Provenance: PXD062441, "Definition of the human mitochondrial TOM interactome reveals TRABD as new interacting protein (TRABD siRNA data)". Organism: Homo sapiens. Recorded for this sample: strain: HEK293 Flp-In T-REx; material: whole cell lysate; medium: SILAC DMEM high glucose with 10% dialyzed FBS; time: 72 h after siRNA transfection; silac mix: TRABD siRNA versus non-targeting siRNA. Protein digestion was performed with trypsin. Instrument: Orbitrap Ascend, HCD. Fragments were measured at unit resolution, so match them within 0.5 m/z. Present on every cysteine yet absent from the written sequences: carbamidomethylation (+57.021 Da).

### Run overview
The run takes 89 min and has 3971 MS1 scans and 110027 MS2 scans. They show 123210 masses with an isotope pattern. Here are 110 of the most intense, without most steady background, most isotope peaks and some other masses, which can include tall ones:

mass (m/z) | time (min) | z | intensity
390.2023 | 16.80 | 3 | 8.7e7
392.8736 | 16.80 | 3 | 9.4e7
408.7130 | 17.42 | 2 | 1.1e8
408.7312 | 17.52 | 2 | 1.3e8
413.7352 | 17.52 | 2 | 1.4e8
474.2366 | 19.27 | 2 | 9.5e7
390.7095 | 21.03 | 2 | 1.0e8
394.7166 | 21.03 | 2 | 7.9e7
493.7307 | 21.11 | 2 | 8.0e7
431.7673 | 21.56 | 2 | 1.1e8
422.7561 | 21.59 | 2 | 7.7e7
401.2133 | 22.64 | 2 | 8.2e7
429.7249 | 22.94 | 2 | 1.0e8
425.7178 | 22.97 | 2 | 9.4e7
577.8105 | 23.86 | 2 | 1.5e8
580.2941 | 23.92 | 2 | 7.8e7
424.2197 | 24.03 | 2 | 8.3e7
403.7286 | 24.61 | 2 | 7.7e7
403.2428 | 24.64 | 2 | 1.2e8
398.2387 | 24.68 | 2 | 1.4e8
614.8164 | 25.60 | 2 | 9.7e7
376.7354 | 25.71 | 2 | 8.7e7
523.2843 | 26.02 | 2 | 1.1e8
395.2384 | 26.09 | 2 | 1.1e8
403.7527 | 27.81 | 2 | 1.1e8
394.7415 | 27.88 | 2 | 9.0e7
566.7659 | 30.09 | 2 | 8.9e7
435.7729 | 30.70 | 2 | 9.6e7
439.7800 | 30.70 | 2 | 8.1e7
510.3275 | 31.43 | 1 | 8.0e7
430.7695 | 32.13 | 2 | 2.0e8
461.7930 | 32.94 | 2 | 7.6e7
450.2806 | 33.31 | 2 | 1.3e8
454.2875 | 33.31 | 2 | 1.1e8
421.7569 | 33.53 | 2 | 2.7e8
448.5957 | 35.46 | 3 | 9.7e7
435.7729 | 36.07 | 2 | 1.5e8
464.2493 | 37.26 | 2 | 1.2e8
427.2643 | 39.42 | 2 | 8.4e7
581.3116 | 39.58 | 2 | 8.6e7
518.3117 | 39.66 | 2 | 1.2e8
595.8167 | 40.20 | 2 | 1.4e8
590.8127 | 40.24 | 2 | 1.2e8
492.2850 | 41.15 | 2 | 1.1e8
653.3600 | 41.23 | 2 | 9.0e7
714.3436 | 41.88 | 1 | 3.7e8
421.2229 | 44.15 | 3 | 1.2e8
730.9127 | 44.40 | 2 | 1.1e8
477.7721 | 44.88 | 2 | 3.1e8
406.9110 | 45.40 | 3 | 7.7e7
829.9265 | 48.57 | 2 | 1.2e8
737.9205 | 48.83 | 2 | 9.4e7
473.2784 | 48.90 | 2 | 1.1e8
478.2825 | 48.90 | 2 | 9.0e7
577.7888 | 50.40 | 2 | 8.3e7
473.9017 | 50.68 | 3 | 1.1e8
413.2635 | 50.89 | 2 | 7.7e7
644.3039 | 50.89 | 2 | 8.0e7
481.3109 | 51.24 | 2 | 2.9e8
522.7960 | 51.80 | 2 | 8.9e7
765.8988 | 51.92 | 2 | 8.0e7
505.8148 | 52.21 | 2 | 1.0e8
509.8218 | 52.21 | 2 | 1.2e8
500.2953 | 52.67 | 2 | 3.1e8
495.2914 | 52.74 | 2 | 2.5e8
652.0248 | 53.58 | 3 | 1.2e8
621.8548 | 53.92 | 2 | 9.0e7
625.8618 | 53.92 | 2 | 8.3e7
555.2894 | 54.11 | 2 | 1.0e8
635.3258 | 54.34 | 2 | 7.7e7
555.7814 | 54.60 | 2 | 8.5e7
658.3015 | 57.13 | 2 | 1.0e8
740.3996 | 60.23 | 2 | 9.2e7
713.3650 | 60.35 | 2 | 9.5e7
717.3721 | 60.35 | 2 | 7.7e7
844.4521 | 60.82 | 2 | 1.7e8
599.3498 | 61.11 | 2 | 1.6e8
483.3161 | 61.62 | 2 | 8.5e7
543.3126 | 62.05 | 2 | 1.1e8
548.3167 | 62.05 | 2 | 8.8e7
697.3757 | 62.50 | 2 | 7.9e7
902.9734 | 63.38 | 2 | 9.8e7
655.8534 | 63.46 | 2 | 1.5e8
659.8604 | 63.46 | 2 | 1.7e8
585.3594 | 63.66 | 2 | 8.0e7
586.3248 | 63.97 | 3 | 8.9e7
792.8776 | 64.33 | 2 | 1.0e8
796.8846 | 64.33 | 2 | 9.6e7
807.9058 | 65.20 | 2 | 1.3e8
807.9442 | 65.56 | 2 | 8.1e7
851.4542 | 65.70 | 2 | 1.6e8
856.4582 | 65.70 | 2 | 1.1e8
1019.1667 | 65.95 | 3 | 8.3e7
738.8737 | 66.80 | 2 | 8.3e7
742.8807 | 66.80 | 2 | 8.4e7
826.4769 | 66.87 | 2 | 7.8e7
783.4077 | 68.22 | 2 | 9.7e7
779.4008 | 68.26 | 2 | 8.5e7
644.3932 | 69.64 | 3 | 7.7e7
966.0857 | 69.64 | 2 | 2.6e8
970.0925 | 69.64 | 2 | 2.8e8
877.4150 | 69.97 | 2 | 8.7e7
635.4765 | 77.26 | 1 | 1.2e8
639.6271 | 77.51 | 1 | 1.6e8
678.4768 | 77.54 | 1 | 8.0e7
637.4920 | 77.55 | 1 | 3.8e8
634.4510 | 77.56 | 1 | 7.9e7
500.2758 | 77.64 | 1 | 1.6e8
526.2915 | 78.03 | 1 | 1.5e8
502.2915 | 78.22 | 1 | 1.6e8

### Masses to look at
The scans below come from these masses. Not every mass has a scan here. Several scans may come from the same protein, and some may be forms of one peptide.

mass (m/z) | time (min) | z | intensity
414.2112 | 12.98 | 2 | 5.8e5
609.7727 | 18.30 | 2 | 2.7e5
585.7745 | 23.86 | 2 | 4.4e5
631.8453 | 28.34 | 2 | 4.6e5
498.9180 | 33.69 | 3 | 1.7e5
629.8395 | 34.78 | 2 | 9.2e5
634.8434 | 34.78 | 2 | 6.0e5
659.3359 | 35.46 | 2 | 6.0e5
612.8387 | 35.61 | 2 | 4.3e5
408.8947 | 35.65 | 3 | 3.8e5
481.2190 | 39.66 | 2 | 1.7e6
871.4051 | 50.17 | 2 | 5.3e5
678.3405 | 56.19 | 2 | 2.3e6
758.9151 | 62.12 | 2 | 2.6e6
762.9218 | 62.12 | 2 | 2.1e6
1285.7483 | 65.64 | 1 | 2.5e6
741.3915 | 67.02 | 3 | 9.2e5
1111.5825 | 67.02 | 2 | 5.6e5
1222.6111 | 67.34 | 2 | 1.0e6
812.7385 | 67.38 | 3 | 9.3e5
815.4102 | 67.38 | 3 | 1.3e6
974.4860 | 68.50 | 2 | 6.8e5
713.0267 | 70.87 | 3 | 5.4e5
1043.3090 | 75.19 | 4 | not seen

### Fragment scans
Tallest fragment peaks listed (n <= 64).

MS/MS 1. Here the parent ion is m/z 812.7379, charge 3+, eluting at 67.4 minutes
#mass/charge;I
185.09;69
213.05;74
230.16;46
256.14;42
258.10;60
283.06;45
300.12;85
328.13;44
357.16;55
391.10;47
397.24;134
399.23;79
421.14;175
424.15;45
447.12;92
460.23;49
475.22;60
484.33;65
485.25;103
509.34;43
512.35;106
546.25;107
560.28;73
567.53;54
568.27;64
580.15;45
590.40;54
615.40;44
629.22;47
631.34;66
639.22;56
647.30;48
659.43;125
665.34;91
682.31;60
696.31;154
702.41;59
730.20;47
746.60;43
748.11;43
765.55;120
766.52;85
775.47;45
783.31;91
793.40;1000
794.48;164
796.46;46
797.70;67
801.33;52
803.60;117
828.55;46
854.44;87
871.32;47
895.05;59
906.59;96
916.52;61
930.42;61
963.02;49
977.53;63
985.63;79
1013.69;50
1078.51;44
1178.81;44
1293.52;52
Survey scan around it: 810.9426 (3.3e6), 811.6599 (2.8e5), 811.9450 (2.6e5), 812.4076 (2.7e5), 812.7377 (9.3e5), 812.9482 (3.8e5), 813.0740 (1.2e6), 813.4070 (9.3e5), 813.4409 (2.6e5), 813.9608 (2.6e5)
Peaks accounted for: 793.40 (y8); 421.14 (y4); 794.48 (y8 isotope); 696.31 (y7); 397.24 (y8++); 659.43 (b6); 512.35 (b5); 906.59 (y9); 300.12 (a3); 399.23 (b4); 213.05 (b2); 185.09 (a2); 484.33 (a5); 568.27 (y5); 977.53 (y10); 916.52 (b8); 639.22 (y6); 590.40 (y12++); 963.02 (y19++); 647.30 (y14++); 775.47 (y8-H2O); 328.13 (b3); 1078.51 (y11)
Likeliest peptide: VLDALFPCVQGGTTAIPGAFGCGK, 99%

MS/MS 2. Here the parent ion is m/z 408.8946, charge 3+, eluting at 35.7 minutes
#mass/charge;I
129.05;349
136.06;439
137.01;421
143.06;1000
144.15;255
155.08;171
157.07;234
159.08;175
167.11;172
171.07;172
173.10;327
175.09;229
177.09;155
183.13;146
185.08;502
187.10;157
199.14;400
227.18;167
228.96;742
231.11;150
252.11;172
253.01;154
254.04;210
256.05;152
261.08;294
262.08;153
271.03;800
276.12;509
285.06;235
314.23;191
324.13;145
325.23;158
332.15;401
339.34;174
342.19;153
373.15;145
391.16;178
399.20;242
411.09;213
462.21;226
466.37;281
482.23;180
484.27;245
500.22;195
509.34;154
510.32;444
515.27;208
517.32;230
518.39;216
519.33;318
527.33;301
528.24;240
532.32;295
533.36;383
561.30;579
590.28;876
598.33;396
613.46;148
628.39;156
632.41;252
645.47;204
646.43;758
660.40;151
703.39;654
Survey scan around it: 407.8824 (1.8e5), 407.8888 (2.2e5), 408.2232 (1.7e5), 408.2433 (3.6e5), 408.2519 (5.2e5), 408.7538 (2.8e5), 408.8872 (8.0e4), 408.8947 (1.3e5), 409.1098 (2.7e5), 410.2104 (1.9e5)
Peaks accounted for: 143.06 (b2++); 185.08 (y1); 598.33 (y5); 527.33 (y4); 399.20 (y3); 285.06 (b2); 314.23 (b6++ or a3); 167.11 (y1-H2O); 509.34 (y4-H2O); 342.19 (b3); 324.13 (b3-H2O)
Likeliest peptide: HFGSVVAQTIR[+10.0083], 99%

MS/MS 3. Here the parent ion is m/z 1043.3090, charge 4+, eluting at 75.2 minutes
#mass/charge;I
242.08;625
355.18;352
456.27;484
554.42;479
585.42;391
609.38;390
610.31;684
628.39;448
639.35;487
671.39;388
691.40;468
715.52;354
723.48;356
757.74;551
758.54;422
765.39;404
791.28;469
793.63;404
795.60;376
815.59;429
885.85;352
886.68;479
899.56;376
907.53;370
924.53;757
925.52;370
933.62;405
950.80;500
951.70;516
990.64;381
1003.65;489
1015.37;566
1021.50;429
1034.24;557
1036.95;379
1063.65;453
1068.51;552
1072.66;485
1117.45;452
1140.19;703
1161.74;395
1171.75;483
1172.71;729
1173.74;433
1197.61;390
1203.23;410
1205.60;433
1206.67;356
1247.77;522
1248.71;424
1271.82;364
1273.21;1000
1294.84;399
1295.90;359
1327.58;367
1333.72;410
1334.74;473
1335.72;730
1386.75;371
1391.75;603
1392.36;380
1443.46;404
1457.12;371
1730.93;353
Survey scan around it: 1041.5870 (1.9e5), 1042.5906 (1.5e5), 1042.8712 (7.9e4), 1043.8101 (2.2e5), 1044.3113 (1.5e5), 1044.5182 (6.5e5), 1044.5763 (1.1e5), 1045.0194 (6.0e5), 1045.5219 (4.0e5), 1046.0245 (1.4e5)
Peaks accounted for: 1140.19 (y20++); 1391.75 (y25++); 886.68 (y7); 691.40 (b7); 815.59 (b17++); 933.62 (b9); 1197.61 (y21++); 671.39 (y5); 990.64 (b10); 1457.12 (y26++); 1327.58 (y23++ or b26++); 723.48 (b15++)
Likeliest peptide: TGK[+8.0142]PLSVELGPGIMGAIFDGIQR[+10.0083]PLSDISSQTQSIYIPR[+10.0083], 90%

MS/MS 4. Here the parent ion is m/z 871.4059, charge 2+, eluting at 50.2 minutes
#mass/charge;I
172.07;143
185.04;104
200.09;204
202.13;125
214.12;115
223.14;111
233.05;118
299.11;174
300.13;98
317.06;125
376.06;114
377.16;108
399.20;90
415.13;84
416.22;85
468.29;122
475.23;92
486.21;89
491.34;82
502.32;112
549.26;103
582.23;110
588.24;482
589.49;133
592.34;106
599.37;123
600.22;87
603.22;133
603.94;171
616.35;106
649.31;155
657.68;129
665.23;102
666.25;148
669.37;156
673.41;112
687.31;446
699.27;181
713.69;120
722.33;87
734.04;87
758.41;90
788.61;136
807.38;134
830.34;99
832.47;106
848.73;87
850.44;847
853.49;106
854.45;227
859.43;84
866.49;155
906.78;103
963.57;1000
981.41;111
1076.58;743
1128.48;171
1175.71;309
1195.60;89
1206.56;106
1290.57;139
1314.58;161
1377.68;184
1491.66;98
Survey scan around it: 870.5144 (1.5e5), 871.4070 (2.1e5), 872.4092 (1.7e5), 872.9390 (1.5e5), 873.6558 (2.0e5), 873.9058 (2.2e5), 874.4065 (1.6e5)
Peaks accounted for: 963.57 (y8); 850.44 (y7); 1076.58 (y9); 588.24 (y5); 687.31 (y6); 1175.71 (y10); 1377.68 (y12); 649.31 (b6-NH3); 666.25 (b6); 1290.57 (y11); 233.05 (b2-H2O); 223.14 (a2); 185.04 (y1); 549.26 (b5-H2O); 1491.66 (y13)
Likeliest peptide: YSNSDVIIYVGCGER[+10.0083], 99%

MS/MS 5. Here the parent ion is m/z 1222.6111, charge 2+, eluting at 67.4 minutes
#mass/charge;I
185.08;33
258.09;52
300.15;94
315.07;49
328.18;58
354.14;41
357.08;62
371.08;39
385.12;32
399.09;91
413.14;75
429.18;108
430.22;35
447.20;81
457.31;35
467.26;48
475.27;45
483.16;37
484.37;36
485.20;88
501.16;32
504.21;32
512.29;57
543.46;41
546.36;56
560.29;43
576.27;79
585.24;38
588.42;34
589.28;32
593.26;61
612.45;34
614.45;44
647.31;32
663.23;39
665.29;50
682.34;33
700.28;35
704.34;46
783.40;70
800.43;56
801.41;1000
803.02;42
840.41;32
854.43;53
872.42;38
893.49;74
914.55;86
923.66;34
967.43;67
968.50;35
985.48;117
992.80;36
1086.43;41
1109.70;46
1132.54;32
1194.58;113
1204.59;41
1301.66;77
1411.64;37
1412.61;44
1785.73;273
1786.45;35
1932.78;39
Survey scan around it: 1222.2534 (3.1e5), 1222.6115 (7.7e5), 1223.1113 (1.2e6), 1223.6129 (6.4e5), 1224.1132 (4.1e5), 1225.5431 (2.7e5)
Relative to scan 1, this peptide measures about 8.02 Da heavier. Shared peaks include that scan's b3, b4 and b5. Moved by the same mass: that scan's y4 to 429.18, y5 to 576.27, y6 to 647.31, y7 to 704.34, y8 to 801.41.
Peaks accounted for: 801.41 (y8); 1785.73 (y18); 985.48 (y10); 429.18 (y4); 300.15 (a3); 399.09 (b4); 914.55 (y9); 576.27 (y5); 1301.66 (y14); 893.49 (y18++); 783.40 (y8-H2O); 967.43 (y10-H2O); 328.18 (b3); 512.29 (b5); 704.34 (y7); 1412.61 (y15-NH3); 1086.43 (y11); 354.14 (y3-H2O); 1932.78 (y19); 1411.64 (y15-H2O); 430.22 (y4 isotope); 185.08 (a2); 647.31 (y6)
Likeliest peptide: VLDALFPCVQGGTTAIPGAFGCGK[+8.0142], 99%

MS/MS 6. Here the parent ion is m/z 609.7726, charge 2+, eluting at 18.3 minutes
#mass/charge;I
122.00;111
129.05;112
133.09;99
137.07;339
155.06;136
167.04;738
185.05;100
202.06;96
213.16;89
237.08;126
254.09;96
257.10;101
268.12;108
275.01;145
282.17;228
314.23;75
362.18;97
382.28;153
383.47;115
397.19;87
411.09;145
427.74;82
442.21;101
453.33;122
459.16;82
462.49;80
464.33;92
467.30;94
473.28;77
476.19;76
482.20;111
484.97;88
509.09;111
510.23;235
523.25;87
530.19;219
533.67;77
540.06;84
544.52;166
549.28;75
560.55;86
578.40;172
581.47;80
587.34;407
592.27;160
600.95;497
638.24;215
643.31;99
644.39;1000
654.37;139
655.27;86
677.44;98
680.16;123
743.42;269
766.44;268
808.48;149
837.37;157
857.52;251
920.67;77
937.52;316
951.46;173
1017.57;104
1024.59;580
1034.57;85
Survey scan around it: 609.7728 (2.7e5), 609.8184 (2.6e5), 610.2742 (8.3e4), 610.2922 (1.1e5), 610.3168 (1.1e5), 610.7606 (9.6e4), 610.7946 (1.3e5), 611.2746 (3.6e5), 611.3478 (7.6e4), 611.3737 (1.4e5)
Peaks accounted for: 644.39 (y8); 600.95 (parent-H2O++); 587.34 (y7); 137.07 (y1-H2O); 743.42 (y9); 857.52 (y10); 530.19 (y6); 155.06 (y1); 1017.57 (y11); 185.05 (b2-NH3); 362.18 (b3); 202.06 (b2); 459.16 (b4-NH3); 473.28 (y5); 476.19 (b4)
Likeliest peptide: NSCNVGGGGGGFK[+8.0142], 99%

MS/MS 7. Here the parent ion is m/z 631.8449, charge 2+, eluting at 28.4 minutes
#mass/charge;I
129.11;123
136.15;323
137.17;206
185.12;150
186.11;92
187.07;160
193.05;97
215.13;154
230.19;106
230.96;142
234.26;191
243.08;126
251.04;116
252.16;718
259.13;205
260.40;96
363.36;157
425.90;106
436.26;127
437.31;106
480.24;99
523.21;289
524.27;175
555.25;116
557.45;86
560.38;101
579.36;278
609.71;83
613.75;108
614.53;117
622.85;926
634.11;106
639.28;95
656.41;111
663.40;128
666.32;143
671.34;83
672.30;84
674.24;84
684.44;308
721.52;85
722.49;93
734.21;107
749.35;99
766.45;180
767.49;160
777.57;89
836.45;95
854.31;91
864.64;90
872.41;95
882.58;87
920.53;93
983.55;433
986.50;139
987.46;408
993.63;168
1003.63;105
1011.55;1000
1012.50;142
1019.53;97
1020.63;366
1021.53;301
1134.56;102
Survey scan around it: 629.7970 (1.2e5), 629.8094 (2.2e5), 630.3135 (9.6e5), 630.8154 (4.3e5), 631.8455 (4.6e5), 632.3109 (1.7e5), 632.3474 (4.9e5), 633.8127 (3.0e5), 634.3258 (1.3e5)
Peaks accounted for: 1011.55 (b8); 622.85 (parent-H2O++); 252.16 (y2 or a2); 983.55 (y8); 684.44 (b5); 579.36 (y5); 234.26 (y2-H2O); 993.63 (b8-H2O); 666.32 (b5-H2O); 1012.50 (b8 isotope); 656.41 (a5); 836.45 (y7); 882.58 (b7)
Likeliest peptide: R[+10.0083]IFQEPTEPK[+8.0142], 99%

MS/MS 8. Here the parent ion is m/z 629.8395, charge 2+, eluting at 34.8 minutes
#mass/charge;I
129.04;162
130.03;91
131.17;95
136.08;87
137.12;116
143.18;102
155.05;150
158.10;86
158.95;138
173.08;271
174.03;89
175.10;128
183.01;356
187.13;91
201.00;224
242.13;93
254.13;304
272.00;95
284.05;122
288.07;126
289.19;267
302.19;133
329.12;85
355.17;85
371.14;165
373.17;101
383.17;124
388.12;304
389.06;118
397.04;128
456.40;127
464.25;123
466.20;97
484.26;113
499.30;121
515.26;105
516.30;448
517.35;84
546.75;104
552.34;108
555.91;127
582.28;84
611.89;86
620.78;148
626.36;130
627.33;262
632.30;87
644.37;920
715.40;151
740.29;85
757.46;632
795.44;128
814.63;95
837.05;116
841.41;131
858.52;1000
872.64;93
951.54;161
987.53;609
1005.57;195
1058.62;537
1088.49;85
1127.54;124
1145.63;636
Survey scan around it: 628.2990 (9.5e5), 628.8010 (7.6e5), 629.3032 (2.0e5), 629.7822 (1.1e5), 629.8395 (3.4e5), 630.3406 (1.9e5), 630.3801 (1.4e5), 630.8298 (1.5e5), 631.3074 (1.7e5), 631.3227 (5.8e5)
Peaks accounted for: 858.52 (y7); 644.37 (y5); 1145.63 (y10); 757.46 (y6); 987.53 (y8); 1058.62 (y9); 516.30 (y4); 254.13 (b3-H2O); 388.12 (y3); 173.08 (a2); 289.19 (y2); 627.33 (y5-NH3); 201.00 (b2); 715.40 (a7); 620.78 (parent-H2O++); 175.10 (y1); 383.17 (b4-H2O); 499.30 (y4-NH3); 484.26 (b5-H2O); 373.17 (a4); 158.10 (y1-NH3); 517.35 (y4 isotope)
Likeliest peptide: LSAETLQQVNR, 99%

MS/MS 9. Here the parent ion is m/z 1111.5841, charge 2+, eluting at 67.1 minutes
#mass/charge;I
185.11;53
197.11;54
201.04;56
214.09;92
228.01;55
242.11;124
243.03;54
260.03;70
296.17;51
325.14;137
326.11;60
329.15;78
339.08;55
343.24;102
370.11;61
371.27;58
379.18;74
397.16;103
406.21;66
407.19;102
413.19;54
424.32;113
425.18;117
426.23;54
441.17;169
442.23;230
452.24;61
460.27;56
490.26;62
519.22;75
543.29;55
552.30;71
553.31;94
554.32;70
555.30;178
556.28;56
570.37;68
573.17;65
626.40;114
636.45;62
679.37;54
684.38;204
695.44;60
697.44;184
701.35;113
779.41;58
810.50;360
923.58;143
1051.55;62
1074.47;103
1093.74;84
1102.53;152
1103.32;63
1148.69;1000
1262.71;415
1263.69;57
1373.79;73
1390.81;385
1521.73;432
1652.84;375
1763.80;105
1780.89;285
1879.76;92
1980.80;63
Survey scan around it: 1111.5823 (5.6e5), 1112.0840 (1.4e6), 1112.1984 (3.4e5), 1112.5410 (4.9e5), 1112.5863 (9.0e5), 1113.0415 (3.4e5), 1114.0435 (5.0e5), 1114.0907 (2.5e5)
Peaks accounted for: 1148.69 (y10); 1521.73 (y13); 1262.71 (y11); 1390.81 (y12); 1652.84 (y14); 810.50 (y7); 1780.89 (y15 or b16); 442.23 (y3 or b4); 684.38 (b6-NH3); 697.44 (y6); 555.30 (y4); 1102.53 (parent-H2O++); 923.58 (y8); 325.14 (b3-H2O); 242.11 (b2); 425.18 (b4-NH3 or y3-NH3); 626.40 (y5); 701.35 (b6); 424.32 (b4-H2O); 1763.80 (y15-NH3 or b16-NH3); 1074.47 (b9); 343.24 (b3); 553.31 (b5-NH3); 214.09 (a2); 1373.79 (y12-NH3); 552.30 (b5-H2O); 570.37 (b5); 1051.55 (y9); 1263.69 (y11 isotope); 556.28 (y4 isotope); 679.37 (y6-H2O); 185.11 (y1); 296.17 (y2-H2O)
Likeliest peptide: QLTVQMMQNPQILAALQER[+10.0083], 99%

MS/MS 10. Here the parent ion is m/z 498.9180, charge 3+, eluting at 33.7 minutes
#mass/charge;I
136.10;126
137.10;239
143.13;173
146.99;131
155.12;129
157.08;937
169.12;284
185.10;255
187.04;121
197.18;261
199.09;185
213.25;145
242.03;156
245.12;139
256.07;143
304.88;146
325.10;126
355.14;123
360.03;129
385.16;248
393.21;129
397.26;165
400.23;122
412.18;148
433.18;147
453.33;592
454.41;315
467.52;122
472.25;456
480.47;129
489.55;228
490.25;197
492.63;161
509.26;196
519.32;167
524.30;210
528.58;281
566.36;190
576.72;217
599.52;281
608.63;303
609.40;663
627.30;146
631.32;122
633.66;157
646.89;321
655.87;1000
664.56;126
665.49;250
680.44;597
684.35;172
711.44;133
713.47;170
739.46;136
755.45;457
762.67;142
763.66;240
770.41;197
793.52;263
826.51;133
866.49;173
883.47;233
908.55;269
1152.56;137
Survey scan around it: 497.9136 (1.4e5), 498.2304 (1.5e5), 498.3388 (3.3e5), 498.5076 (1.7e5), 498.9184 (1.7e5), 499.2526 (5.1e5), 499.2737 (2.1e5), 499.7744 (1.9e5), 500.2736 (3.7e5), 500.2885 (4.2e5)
Peaks accounted for: 655.87 (y12++ or b13++); 157.08 (a2); 609.40 (y5); 680.44 (y6); 472.25 (y4); 646.89 (b13-H2O++ or y12-H2O++); 599.52 (b12++); 908.55 (y8); 793.52 (y7); 185.10 (y1 or b2); 385.16 (y3); 576.72 (y10++); 519.32 (y9++); 397.26 (y7++); 627.30 (y11++); 1152.56 (y10)
Likeliest peptide: AIGTDEDLAHSSIR[+10.0083], 99%

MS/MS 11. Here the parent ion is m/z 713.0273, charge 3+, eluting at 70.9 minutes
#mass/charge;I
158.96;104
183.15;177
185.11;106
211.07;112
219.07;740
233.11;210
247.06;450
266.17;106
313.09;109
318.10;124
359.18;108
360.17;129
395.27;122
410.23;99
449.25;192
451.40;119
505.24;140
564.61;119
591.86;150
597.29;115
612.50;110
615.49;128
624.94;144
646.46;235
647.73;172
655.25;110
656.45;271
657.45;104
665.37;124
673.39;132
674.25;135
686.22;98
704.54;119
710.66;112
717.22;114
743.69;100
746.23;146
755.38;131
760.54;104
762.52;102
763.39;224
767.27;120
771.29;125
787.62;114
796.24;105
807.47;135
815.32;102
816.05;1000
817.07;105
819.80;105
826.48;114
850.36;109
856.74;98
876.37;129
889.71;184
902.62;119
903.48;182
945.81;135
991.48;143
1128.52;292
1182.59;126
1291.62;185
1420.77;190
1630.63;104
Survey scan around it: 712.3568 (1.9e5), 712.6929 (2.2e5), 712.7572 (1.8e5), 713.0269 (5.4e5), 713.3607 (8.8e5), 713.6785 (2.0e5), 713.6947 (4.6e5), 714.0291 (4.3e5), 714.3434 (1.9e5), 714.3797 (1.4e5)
Peaks accounted for: 816.05 (y12++); 219.07 (a2); 247.06 (b2); 1128.52 (y8); 646.46 (y9++); 763.39 (y5); 449.25 (y3); 1420.77 (y10); 1291.62 (y9); 889.71 (y13++); 991.48 (y7); 505.24 (b8++); 876.37 (y6); 360.17 (b3); 318.10 (y2); 767.27 (y11++); 158.96 (imm(W))
Likeliest peptide: FVIFPIEYHDIWQMYK[+8.0142], 99%

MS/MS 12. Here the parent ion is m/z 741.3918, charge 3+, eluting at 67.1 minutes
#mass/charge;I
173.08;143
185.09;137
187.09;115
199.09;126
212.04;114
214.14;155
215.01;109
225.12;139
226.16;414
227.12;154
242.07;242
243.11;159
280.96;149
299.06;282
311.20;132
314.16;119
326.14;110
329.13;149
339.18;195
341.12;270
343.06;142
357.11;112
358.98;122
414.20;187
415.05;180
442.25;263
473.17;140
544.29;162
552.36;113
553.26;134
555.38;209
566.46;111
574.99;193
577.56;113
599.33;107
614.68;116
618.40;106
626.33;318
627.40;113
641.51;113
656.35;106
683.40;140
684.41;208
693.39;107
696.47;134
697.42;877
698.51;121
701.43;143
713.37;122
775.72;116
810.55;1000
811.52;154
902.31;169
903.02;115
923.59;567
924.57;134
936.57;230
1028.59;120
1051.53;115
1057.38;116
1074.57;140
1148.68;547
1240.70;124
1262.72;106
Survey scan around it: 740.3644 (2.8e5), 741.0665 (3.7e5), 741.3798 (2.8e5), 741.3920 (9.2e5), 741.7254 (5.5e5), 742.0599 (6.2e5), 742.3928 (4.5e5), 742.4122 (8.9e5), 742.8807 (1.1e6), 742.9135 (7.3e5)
The same neutral mass as scan 9, at another charge and at about the same time. Recurring here: scan 9's y4, y5, y6, y7, y8, y9, y10 and y11.
Peaks accounted for: 810.55 (y7); 697.42 (y6); 923.59 (y8); 1148.68 (y10); 626.33 (y5); 442.25 (y3 or b4); 555.38 (y4); 684.41 (b6-NH3); 574.99 (y10++); 214.14 (a2); 811.52 (y7 isotope); 701.43 (b6); 683.40 (b6-H2O); 1074.57 (b9); 225.12 (b2-NH3); 185.09 (y1); 924.57 (y8 isotope); 698.51 (y6 isotope); 314.16 (y2); 1051.53 (y9); 627.40 (y5 isotope); 552.36 (b5-H2O); 641.51 (b11-H2O++); 1262.72 (y11)
Likeliest peptide: QLTVQMMQNPQILAALQER[+10.0083], 99%

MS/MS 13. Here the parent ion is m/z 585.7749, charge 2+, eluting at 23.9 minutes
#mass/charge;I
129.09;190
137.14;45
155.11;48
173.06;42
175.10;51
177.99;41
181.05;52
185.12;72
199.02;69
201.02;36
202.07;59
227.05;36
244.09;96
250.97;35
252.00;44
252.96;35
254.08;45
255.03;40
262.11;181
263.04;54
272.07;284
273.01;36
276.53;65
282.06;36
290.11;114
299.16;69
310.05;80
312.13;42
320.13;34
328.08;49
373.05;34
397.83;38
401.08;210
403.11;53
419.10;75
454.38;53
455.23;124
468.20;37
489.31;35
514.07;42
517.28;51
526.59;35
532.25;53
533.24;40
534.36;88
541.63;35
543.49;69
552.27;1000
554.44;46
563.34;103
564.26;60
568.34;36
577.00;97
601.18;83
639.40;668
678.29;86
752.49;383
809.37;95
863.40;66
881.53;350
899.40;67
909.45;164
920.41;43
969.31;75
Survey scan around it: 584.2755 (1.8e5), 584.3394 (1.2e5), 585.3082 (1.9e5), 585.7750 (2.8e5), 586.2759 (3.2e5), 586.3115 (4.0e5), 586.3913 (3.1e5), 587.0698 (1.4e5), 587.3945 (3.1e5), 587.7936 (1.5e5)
Peaks accounted for: 552.27 (y5); 639.40 (y6); 752.49 (y7); 881.53 (y8); 272.07 (b2-H2O); 401.08 (b3-H2O); 262.11 (a2); 455.23 (y4); 290.11 (b2); 577.00 (parent-H2O++); 601.18 (b5-H2O); 419.10 (b3); 969.31 (b9-NH3); 185.12 (y1); 299.16 (y2); 863.40 (y8-H2O); 532.25 (b4); 320.13 (y6++)
Likeliest peptide: ECELSPGVNR[+10.0083], 99%

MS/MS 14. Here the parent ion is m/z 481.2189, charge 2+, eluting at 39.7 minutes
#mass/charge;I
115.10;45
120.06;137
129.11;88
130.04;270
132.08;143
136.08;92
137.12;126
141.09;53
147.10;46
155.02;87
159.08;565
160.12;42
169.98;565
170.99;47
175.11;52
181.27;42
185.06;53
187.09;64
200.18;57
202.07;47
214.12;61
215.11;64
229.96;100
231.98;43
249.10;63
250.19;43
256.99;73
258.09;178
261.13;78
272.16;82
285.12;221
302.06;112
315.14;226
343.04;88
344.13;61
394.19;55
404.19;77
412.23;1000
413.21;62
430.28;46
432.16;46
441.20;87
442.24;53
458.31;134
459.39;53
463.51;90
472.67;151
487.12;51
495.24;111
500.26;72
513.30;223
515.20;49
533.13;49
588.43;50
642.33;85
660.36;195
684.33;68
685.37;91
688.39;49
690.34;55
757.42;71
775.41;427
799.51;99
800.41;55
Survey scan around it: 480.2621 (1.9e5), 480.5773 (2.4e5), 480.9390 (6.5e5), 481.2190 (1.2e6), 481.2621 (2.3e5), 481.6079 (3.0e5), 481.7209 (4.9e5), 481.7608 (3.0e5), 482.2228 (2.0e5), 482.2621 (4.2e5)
Peaks accounted for: 412.23 (y3); 775.41 (y6); 315.14 (y2); 513.30 (y4); 285.12 (b2-NH3); 660.36 (y5); 120.06 (imm(F)); 137.12 (y1-H2O); 302.06 (b2); 495.24 (y4-H2O); 155.02 (y1); 642.33 (y5-H2O); 757.42 (y6-H2O); 413.21 (y3 isotope); 394.19 (y3-H2O)
Likeliest peptide: WDFTPCK[+8.0142], 99%

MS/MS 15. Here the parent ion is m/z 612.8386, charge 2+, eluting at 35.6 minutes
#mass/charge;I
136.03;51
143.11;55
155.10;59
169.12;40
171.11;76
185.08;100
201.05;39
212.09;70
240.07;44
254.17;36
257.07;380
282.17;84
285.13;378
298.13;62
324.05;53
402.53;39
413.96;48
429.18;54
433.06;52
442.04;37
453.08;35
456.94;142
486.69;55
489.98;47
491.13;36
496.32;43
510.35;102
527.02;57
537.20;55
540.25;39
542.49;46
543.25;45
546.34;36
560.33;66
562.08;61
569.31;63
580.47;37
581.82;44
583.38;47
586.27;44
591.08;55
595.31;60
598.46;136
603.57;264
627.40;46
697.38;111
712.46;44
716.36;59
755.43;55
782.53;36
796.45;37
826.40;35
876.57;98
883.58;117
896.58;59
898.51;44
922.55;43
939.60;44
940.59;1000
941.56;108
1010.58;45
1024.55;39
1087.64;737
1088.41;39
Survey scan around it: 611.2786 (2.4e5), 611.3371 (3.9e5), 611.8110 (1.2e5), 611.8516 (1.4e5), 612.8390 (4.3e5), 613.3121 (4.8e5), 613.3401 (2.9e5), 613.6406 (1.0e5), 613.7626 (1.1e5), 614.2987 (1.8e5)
The same neutral mass as scan 2, in a different charge state and at about the same time. Shared peaks include scan 2's b2, y1 and y5.
Peaks accounted for: 940.59 (y9); 1087.64 (y10); 257.07 (a2); 285.13 (b2); 603.57 (parent-H2O++); 598.46 (y5); 883.58 (y8); 697.38 (y6); 941.56 (y9 isotope); 510.35 (y4-NH3 or b5-H2O); 185.08 (y1); 298.13 (y2); 429.18 (b4); 324.05 (b3-H2O); 627.40 (b6); 922.55 (y9-H2O); 580.47 (y5-H2O); 796.45 (y7); 826.40 (b8)
Likeliest peptide: HFGSVVAQTIR[+10.0083], 99%

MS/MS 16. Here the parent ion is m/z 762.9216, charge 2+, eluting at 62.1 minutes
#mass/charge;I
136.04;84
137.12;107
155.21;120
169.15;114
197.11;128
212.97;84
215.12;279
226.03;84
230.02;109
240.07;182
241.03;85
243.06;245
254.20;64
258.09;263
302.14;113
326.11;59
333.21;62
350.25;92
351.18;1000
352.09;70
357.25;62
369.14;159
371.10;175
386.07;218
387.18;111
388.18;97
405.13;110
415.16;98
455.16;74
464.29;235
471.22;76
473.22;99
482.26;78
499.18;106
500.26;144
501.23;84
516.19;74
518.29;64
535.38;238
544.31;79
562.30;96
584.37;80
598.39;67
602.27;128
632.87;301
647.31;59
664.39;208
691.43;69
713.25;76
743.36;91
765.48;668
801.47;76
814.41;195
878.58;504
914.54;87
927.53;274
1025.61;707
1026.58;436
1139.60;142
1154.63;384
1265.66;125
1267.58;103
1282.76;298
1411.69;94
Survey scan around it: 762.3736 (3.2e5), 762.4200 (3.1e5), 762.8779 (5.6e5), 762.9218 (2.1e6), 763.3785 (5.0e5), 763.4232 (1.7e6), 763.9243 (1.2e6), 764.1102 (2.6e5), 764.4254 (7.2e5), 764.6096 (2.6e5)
Peaks accounted for: 351.18 (y3); 1025.61 (y9); 765.48 (y7); 878.58 (y8); 1026.58 (y9 isotope); 1154.63 (y10); 632.87 (y11-H2O++); 1282.76 (y11); 215.12 (a2); 243.06 (b2); 535.38 (y5); 464.29 (y4); 664.39 (y6); 371.10 (b3); 500.26 (b4); 1265.66 (y11-NH3); 155.21 (y1); 137.12 (y1-H2O); 1411.69 (y12); 743.36 (b6-NH3); 482.26 (b4-H2O); 352.09 (y3 isotope); 254.20 (y2); 518.29 (y5-NH3); 333.21 (y3-H2O); 647.31 (b5)
Likeliest peptide: IEQEFLTEALPVK[+8.0142], 99%

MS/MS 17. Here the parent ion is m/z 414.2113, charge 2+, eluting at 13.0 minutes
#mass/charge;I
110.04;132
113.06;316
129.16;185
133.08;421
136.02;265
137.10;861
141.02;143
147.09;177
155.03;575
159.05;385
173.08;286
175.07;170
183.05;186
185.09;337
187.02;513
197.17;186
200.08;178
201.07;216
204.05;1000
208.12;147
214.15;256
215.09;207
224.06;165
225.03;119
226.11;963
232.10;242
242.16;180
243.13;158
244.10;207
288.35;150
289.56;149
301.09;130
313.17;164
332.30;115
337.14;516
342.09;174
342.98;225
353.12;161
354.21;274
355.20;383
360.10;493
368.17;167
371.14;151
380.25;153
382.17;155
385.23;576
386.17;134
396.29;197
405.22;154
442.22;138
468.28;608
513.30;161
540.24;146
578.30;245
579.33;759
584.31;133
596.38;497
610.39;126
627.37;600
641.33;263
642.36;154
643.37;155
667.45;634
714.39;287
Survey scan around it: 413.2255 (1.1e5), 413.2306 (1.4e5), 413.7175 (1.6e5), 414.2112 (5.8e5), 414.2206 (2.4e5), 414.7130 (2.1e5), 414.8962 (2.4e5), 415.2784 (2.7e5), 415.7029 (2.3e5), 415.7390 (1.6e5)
Peaks accounted for: 204.05 (a2); 226.11 (y2); 137.10 (y1-H2O); 667.45 (y6); 468.28 (y4); 155.03 (y1); 596.38 (y5); 360.10 (b3); 133.08 (a1); 355.20 (y3); 214.15 (b2-H2O); 578.30 (y5-H2O); 232.10 (b2); 342.09 (b3-H2O); 405.22 (parent-H2O++); 208.12 (y2-H2O); 584.31 (b5-H2O)
Likeliest peptide: CAQIEAK[+8.0142], 99%

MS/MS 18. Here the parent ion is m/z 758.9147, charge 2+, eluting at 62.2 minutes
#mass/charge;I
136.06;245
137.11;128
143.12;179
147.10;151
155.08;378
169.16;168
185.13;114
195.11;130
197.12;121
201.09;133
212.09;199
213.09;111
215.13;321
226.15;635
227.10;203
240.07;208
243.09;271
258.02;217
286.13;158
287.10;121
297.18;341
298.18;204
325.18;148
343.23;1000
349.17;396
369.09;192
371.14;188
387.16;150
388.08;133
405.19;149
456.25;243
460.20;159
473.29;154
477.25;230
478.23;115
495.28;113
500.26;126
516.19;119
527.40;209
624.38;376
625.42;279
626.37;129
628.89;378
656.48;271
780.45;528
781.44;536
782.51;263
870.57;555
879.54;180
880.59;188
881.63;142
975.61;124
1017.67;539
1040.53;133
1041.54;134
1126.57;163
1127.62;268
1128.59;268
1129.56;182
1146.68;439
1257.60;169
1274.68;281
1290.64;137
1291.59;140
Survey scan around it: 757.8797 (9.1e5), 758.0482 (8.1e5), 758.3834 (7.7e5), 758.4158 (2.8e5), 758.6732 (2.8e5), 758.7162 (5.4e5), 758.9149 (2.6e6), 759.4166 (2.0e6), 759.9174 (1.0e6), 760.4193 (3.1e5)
Compared with scan 16, this peptide measures about 8.01 Da lighter. The peaks in common include scan 16's b2, b3 and b4. Shifted by that mass: scan 16's y1 to 147.10, y4 to 456.25, y5 to 527.40, y6 to 656.48, y8 to 870.57.
Peaks accounted for: 343.23 (y3 or a3); 870.57 (y8); 1017.67 (y9); 1146.68 (y10); 628.89 (y11-H2O++); 215.13 (a2); 1274.68 (y11); 243.09 (b2); 656.48 (y6); 456.25 (y4); 527.40 (y5); 371.14 (b3); 147.10 (y1); 325.18 (y3-H2O); 500.26 (b4)
Likeliest peptide: IEQEFLTEALPVK, 99%

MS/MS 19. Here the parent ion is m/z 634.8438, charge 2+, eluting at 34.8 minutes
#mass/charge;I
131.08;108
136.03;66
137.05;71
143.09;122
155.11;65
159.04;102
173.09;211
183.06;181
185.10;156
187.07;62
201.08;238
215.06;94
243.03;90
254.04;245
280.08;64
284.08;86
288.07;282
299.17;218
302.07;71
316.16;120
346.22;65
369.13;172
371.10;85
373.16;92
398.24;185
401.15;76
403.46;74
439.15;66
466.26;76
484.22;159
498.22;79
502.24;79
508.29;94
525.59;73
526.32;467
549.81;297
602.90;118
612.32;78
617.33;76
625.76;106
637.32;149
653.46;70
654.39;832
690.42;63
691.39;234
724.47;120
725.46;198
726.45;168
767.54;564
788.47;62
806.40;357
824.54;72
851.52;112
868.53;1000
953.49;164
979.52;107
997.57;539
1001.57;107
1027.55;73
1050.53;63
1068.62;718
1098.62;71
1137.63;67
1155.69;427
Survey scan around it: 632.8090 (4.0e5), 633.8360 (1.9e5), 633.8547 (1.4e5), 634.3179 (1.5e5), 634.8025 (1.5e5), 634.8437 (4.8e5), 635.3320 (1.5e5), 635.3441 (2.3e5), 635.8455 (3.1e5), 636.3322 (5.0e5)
Against scan 8, this peptide measures about 10.01 Da heavier. Shared peaks include scan 8's b2. Moved by the same mass: that scan's y1 to 185.10, y2 to 299.17, y3 to 398.24, y4 to 526.32, y5 to 654.39.
Peaks accounted for: 868.53 (y7); 654.39 (y5); 1068.62 (y9); 767.54 (y6); 997.57 (y8); 526.32 (y4); 1155.69 (y10); 201.08 (b2); 299.17 (y2); 173.09 (a2); 725.46 (b7-H2O); 398.24 (y3); 183.06 (b2-H2O); 953.49 (b9-NH3); 484.22 (b5-H2O); 185.10 (y1); 637.32 (y5-NH3); 851.52 (y7-NH3); 979.52 (y8-H2O); 625.76 (parent-H2O++); 508.29 (y4-H2O); 373.16 (a4); 502.24 (b5); 401.15 (b4); 1137.63 (y10-H2O); 1050.53 (y9-H2O)
Likeliest peptide: LSAETLQQVNR[+10.0083], 99%

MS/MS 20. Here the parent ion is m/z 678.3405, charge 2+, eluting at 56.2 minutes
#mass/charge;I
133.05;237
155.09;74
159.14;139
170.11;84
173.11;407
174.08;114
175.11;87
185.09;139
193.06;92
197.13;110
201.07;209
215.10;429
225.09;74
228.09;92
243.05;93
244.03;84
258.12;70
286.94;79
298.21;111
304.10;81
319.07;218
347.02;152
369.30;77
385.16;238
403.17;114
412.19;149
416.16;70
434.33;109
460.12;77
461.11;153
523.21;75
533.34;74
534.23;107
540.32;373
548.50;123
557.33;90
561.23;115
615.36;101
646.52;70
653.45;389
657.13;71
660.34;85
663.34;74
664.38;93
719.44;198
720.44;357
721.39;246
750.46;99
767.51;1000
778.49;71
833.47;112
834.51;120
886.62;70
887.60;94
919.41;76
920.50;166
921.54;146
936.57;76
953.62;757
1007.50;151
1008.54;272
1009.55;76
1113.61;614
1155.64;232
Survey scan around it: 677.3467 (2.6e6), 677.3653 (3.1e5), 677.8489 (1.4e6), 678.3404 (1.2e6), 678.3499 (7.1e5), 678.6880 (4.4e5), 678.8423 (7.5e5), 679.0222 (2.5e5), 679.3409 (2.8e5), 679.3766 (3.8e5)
Peaks accounted for: 767.51 (y6); 953.62 (y7); 1113.61 (y8); 215.10 (a2); 653.45 (y5); 540.32 (y4); 385.16 (b3-H2O); 412.19 (y3); 159.14 (imm(W)); 185.09 (y1); 561.23 (a4); 403.17 (b3); 298.21 (y2); 750.46 (y6-NH3); 243.05 (b2); 557.33 (y8++); 936.57 (y7-NH3); 523.21 (y4-NH3); 225.09 (b2-H2O)
Likeliest peptide: EICWNLQNIR[+10.0083], 99%

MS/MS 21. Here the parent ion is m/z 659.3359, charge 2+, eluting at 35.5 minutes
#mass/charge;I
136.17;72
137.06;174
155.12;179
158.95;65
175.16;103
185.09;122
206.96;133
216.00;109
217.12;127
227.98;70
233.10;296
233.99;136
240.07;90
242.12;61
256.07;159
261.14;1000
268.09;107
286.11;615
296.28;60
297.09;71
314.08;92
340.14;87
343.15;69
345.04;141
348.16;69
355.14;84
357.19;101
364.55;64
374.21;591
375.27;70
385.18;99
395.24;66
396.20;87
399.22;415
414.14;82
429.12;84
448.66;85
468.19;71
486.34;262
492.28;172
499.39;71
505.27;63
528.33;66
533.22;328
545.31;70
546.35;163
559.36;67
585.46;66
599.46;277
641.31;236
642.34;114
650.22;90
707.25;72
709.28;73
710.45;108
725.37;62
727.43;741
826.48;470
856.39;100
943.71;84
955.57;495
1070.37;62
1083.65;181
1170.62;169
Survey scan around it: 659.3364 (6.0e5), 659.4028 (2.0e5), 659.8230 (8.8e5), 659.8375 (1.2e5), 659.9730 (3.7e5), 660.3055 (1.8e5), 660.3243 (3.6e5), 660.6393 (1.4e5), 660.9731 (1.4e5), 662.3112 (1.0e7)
Peaks accounted for: 727.43 (y6); 955.57 (y8); 826.48 (y7); 599.46 (y5); 486.34 (y4); 1083.65 (y9); 492.28 (b4); 1170.62 (y10); 256.07 (y2); 217.12 (b2-H2O); 185.09 (y1); 710.45 (y6-NH3); 385.18 (y3); 650.22 (parent-H2O++); 709.28 (y6-H2O); 468.19 (y4-H2O)
Likeliest peptide: FSQEVQITEAR[+10.0083], 99%

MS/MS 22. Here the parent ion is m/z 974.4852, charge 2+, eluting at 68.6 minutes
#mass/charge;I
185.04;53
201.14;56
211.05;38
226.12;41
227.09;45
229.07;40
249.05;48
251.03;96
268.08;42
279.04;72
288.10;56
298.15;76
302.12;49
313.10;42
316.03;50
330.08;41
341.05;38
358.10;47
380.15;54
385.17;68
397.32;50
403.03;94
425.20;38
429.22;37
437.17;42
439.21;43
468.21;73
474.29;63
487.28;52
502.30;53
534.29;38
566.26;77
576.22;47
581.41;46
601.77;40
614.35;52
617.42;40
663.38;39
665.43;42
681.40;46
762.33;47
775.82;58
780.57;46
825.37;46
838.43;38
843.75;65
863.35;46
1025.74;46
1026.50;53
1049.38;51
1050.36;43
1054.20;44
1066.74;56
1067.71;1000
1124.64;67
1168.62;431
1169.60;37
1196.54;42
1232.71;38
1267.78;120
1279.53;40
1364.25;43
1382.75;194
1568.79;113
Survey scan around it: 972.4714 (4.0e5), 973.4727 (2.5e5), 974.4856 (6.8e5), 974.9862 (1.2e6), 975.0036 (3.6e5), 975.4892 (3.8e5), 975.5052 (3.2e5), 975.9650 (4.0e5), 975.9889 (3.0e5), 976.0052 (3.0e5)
Peaks accounted for: 1067.71 (y9); 1168.62 (y10); 1382.75 (y12); 1267.78 (y11); 1568.79 (y14); 251.03 (a2); 566.26 (b5); 298.15 (y2); 468.21 (y4); 279.04 (b2); 380.15 (b3); 185.04 (y1); 397.32 (y3); 762.33 (b7-H2O); 825.37 (y7-NH3); 581.41 (y5); 863.35 (b8-H2O); 437.17 (b4); 534.29 (y9++); 1169.60 (y10 isotope)
Likeliest peptide: DYTGEDVTPQNFLAVLR[+10.0083], 99%

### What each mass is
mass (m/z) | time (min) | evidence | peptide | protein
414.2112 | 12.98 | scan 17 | CAQIEAK[+8.0142] | NAP1L1
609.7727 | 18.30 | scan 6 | NSCNVGGGGGGFK[+8.0142] | MEPCE
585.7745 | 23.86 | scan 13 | ECELSPGVNR[+10.0083] | SRRT
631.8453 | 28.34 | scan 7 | R[+10.0083]IFQEPTEPK[+8.0142] | RRM2
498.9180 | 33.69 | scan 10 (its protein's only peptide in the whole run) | AIGTDEDLAHSSIR[+10.0083] | NFS1 (rests on one peptide)
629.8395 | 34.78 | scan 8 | LSAETLQQVNR | PUS1
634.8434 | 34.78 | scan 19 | LSAETLQQVNR[+10.0083] | PUS1
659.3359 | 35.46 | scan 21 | FSQEVQITEAR[+10.0083] | RRM2
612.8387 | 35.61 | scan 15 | HFGSVVAQTIR[+10.0083] | FAF1
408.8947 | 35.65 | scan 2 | HFGSVVAQTIR[+10.0083] | FAF1
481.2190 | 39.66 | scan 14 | WDFTPCK[+8.0142] | ATP6V1A
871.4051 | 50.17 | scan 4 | YSNSDVIIYVGCGER[+10.0083] | ATP6V1A
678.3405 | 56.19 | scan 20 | EICWNLQNIR[+10.0083] | SRRT
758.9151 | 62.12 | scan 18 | IEQEFLTEALPVK | RRM2
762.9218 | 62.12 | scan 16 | IEQEFLTEALPVK[+8.0142] | RRM2
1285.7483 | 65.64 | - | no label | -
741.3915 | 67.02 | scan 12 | QLTVQMMQNPQILAALQER[+10.0083] | NAP1L1
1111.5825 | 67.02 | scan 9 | QLTVQMMQNPQILAALQER[+10.0083] | NAP1L1
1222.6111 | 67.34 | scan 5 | VLDALFPCVQGGTTAIPGAFGCGK[+8.0142] | ATP6V1A
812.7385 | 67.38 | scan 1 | VLDALFPCVQGGTTAIPGAFGCGK | ATP6V1A
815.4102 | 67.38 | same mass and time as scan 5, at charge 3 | VLDALFPCVQGGTTAIPGAFGCGK[+8.0142] | ATP6V1A
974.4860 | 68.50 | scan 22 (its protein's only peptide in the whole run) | DYTGEDVTPQNFLAVLR[+10.0083] | LGMN (rests on one peptide)
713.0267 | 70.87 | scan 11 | FVIFPIEYHDIWQMYK[+8.0142] | RRM2
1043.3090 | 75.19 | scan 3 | TGK[+8.0142]PLSVELGPGIMGAIFDGIQR[+10.0083]PLSDISSQTQSIYIPR[+10.0083] | ATP6V1A

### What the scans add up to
- Scans 1, 3, 4, 5 and 14: 4 peptides of V-type proton ATPase catalytic subunit A (ATP6V1A, P38606). These scans cover residues 82-120, 133-139, 233-256 and 266-280 of its 617 residues.
- Scans 7, 11, 16, 18 and 21: 4 peptides of Ribonucleoside-diphosphate reductase subunit M2 (RRM2, P31350). These scans cover residues 50-59, 80-95, 149-159 and 299-311 of its 389 residues.
- Scans 9, 12 and 17: 2 peptides of Nucleosome assembly protein 1-like 1 (NAP1L1, P55209). These scans cover residues 37-55 and 88-94 of its 391 residues.
- Scans 13 and 20: 2 peptides of Serrate RNA effector molecule homolog (SRRT, Q9BXP5). These scans cover residues 477-486 and 489-498 of its 876 residues.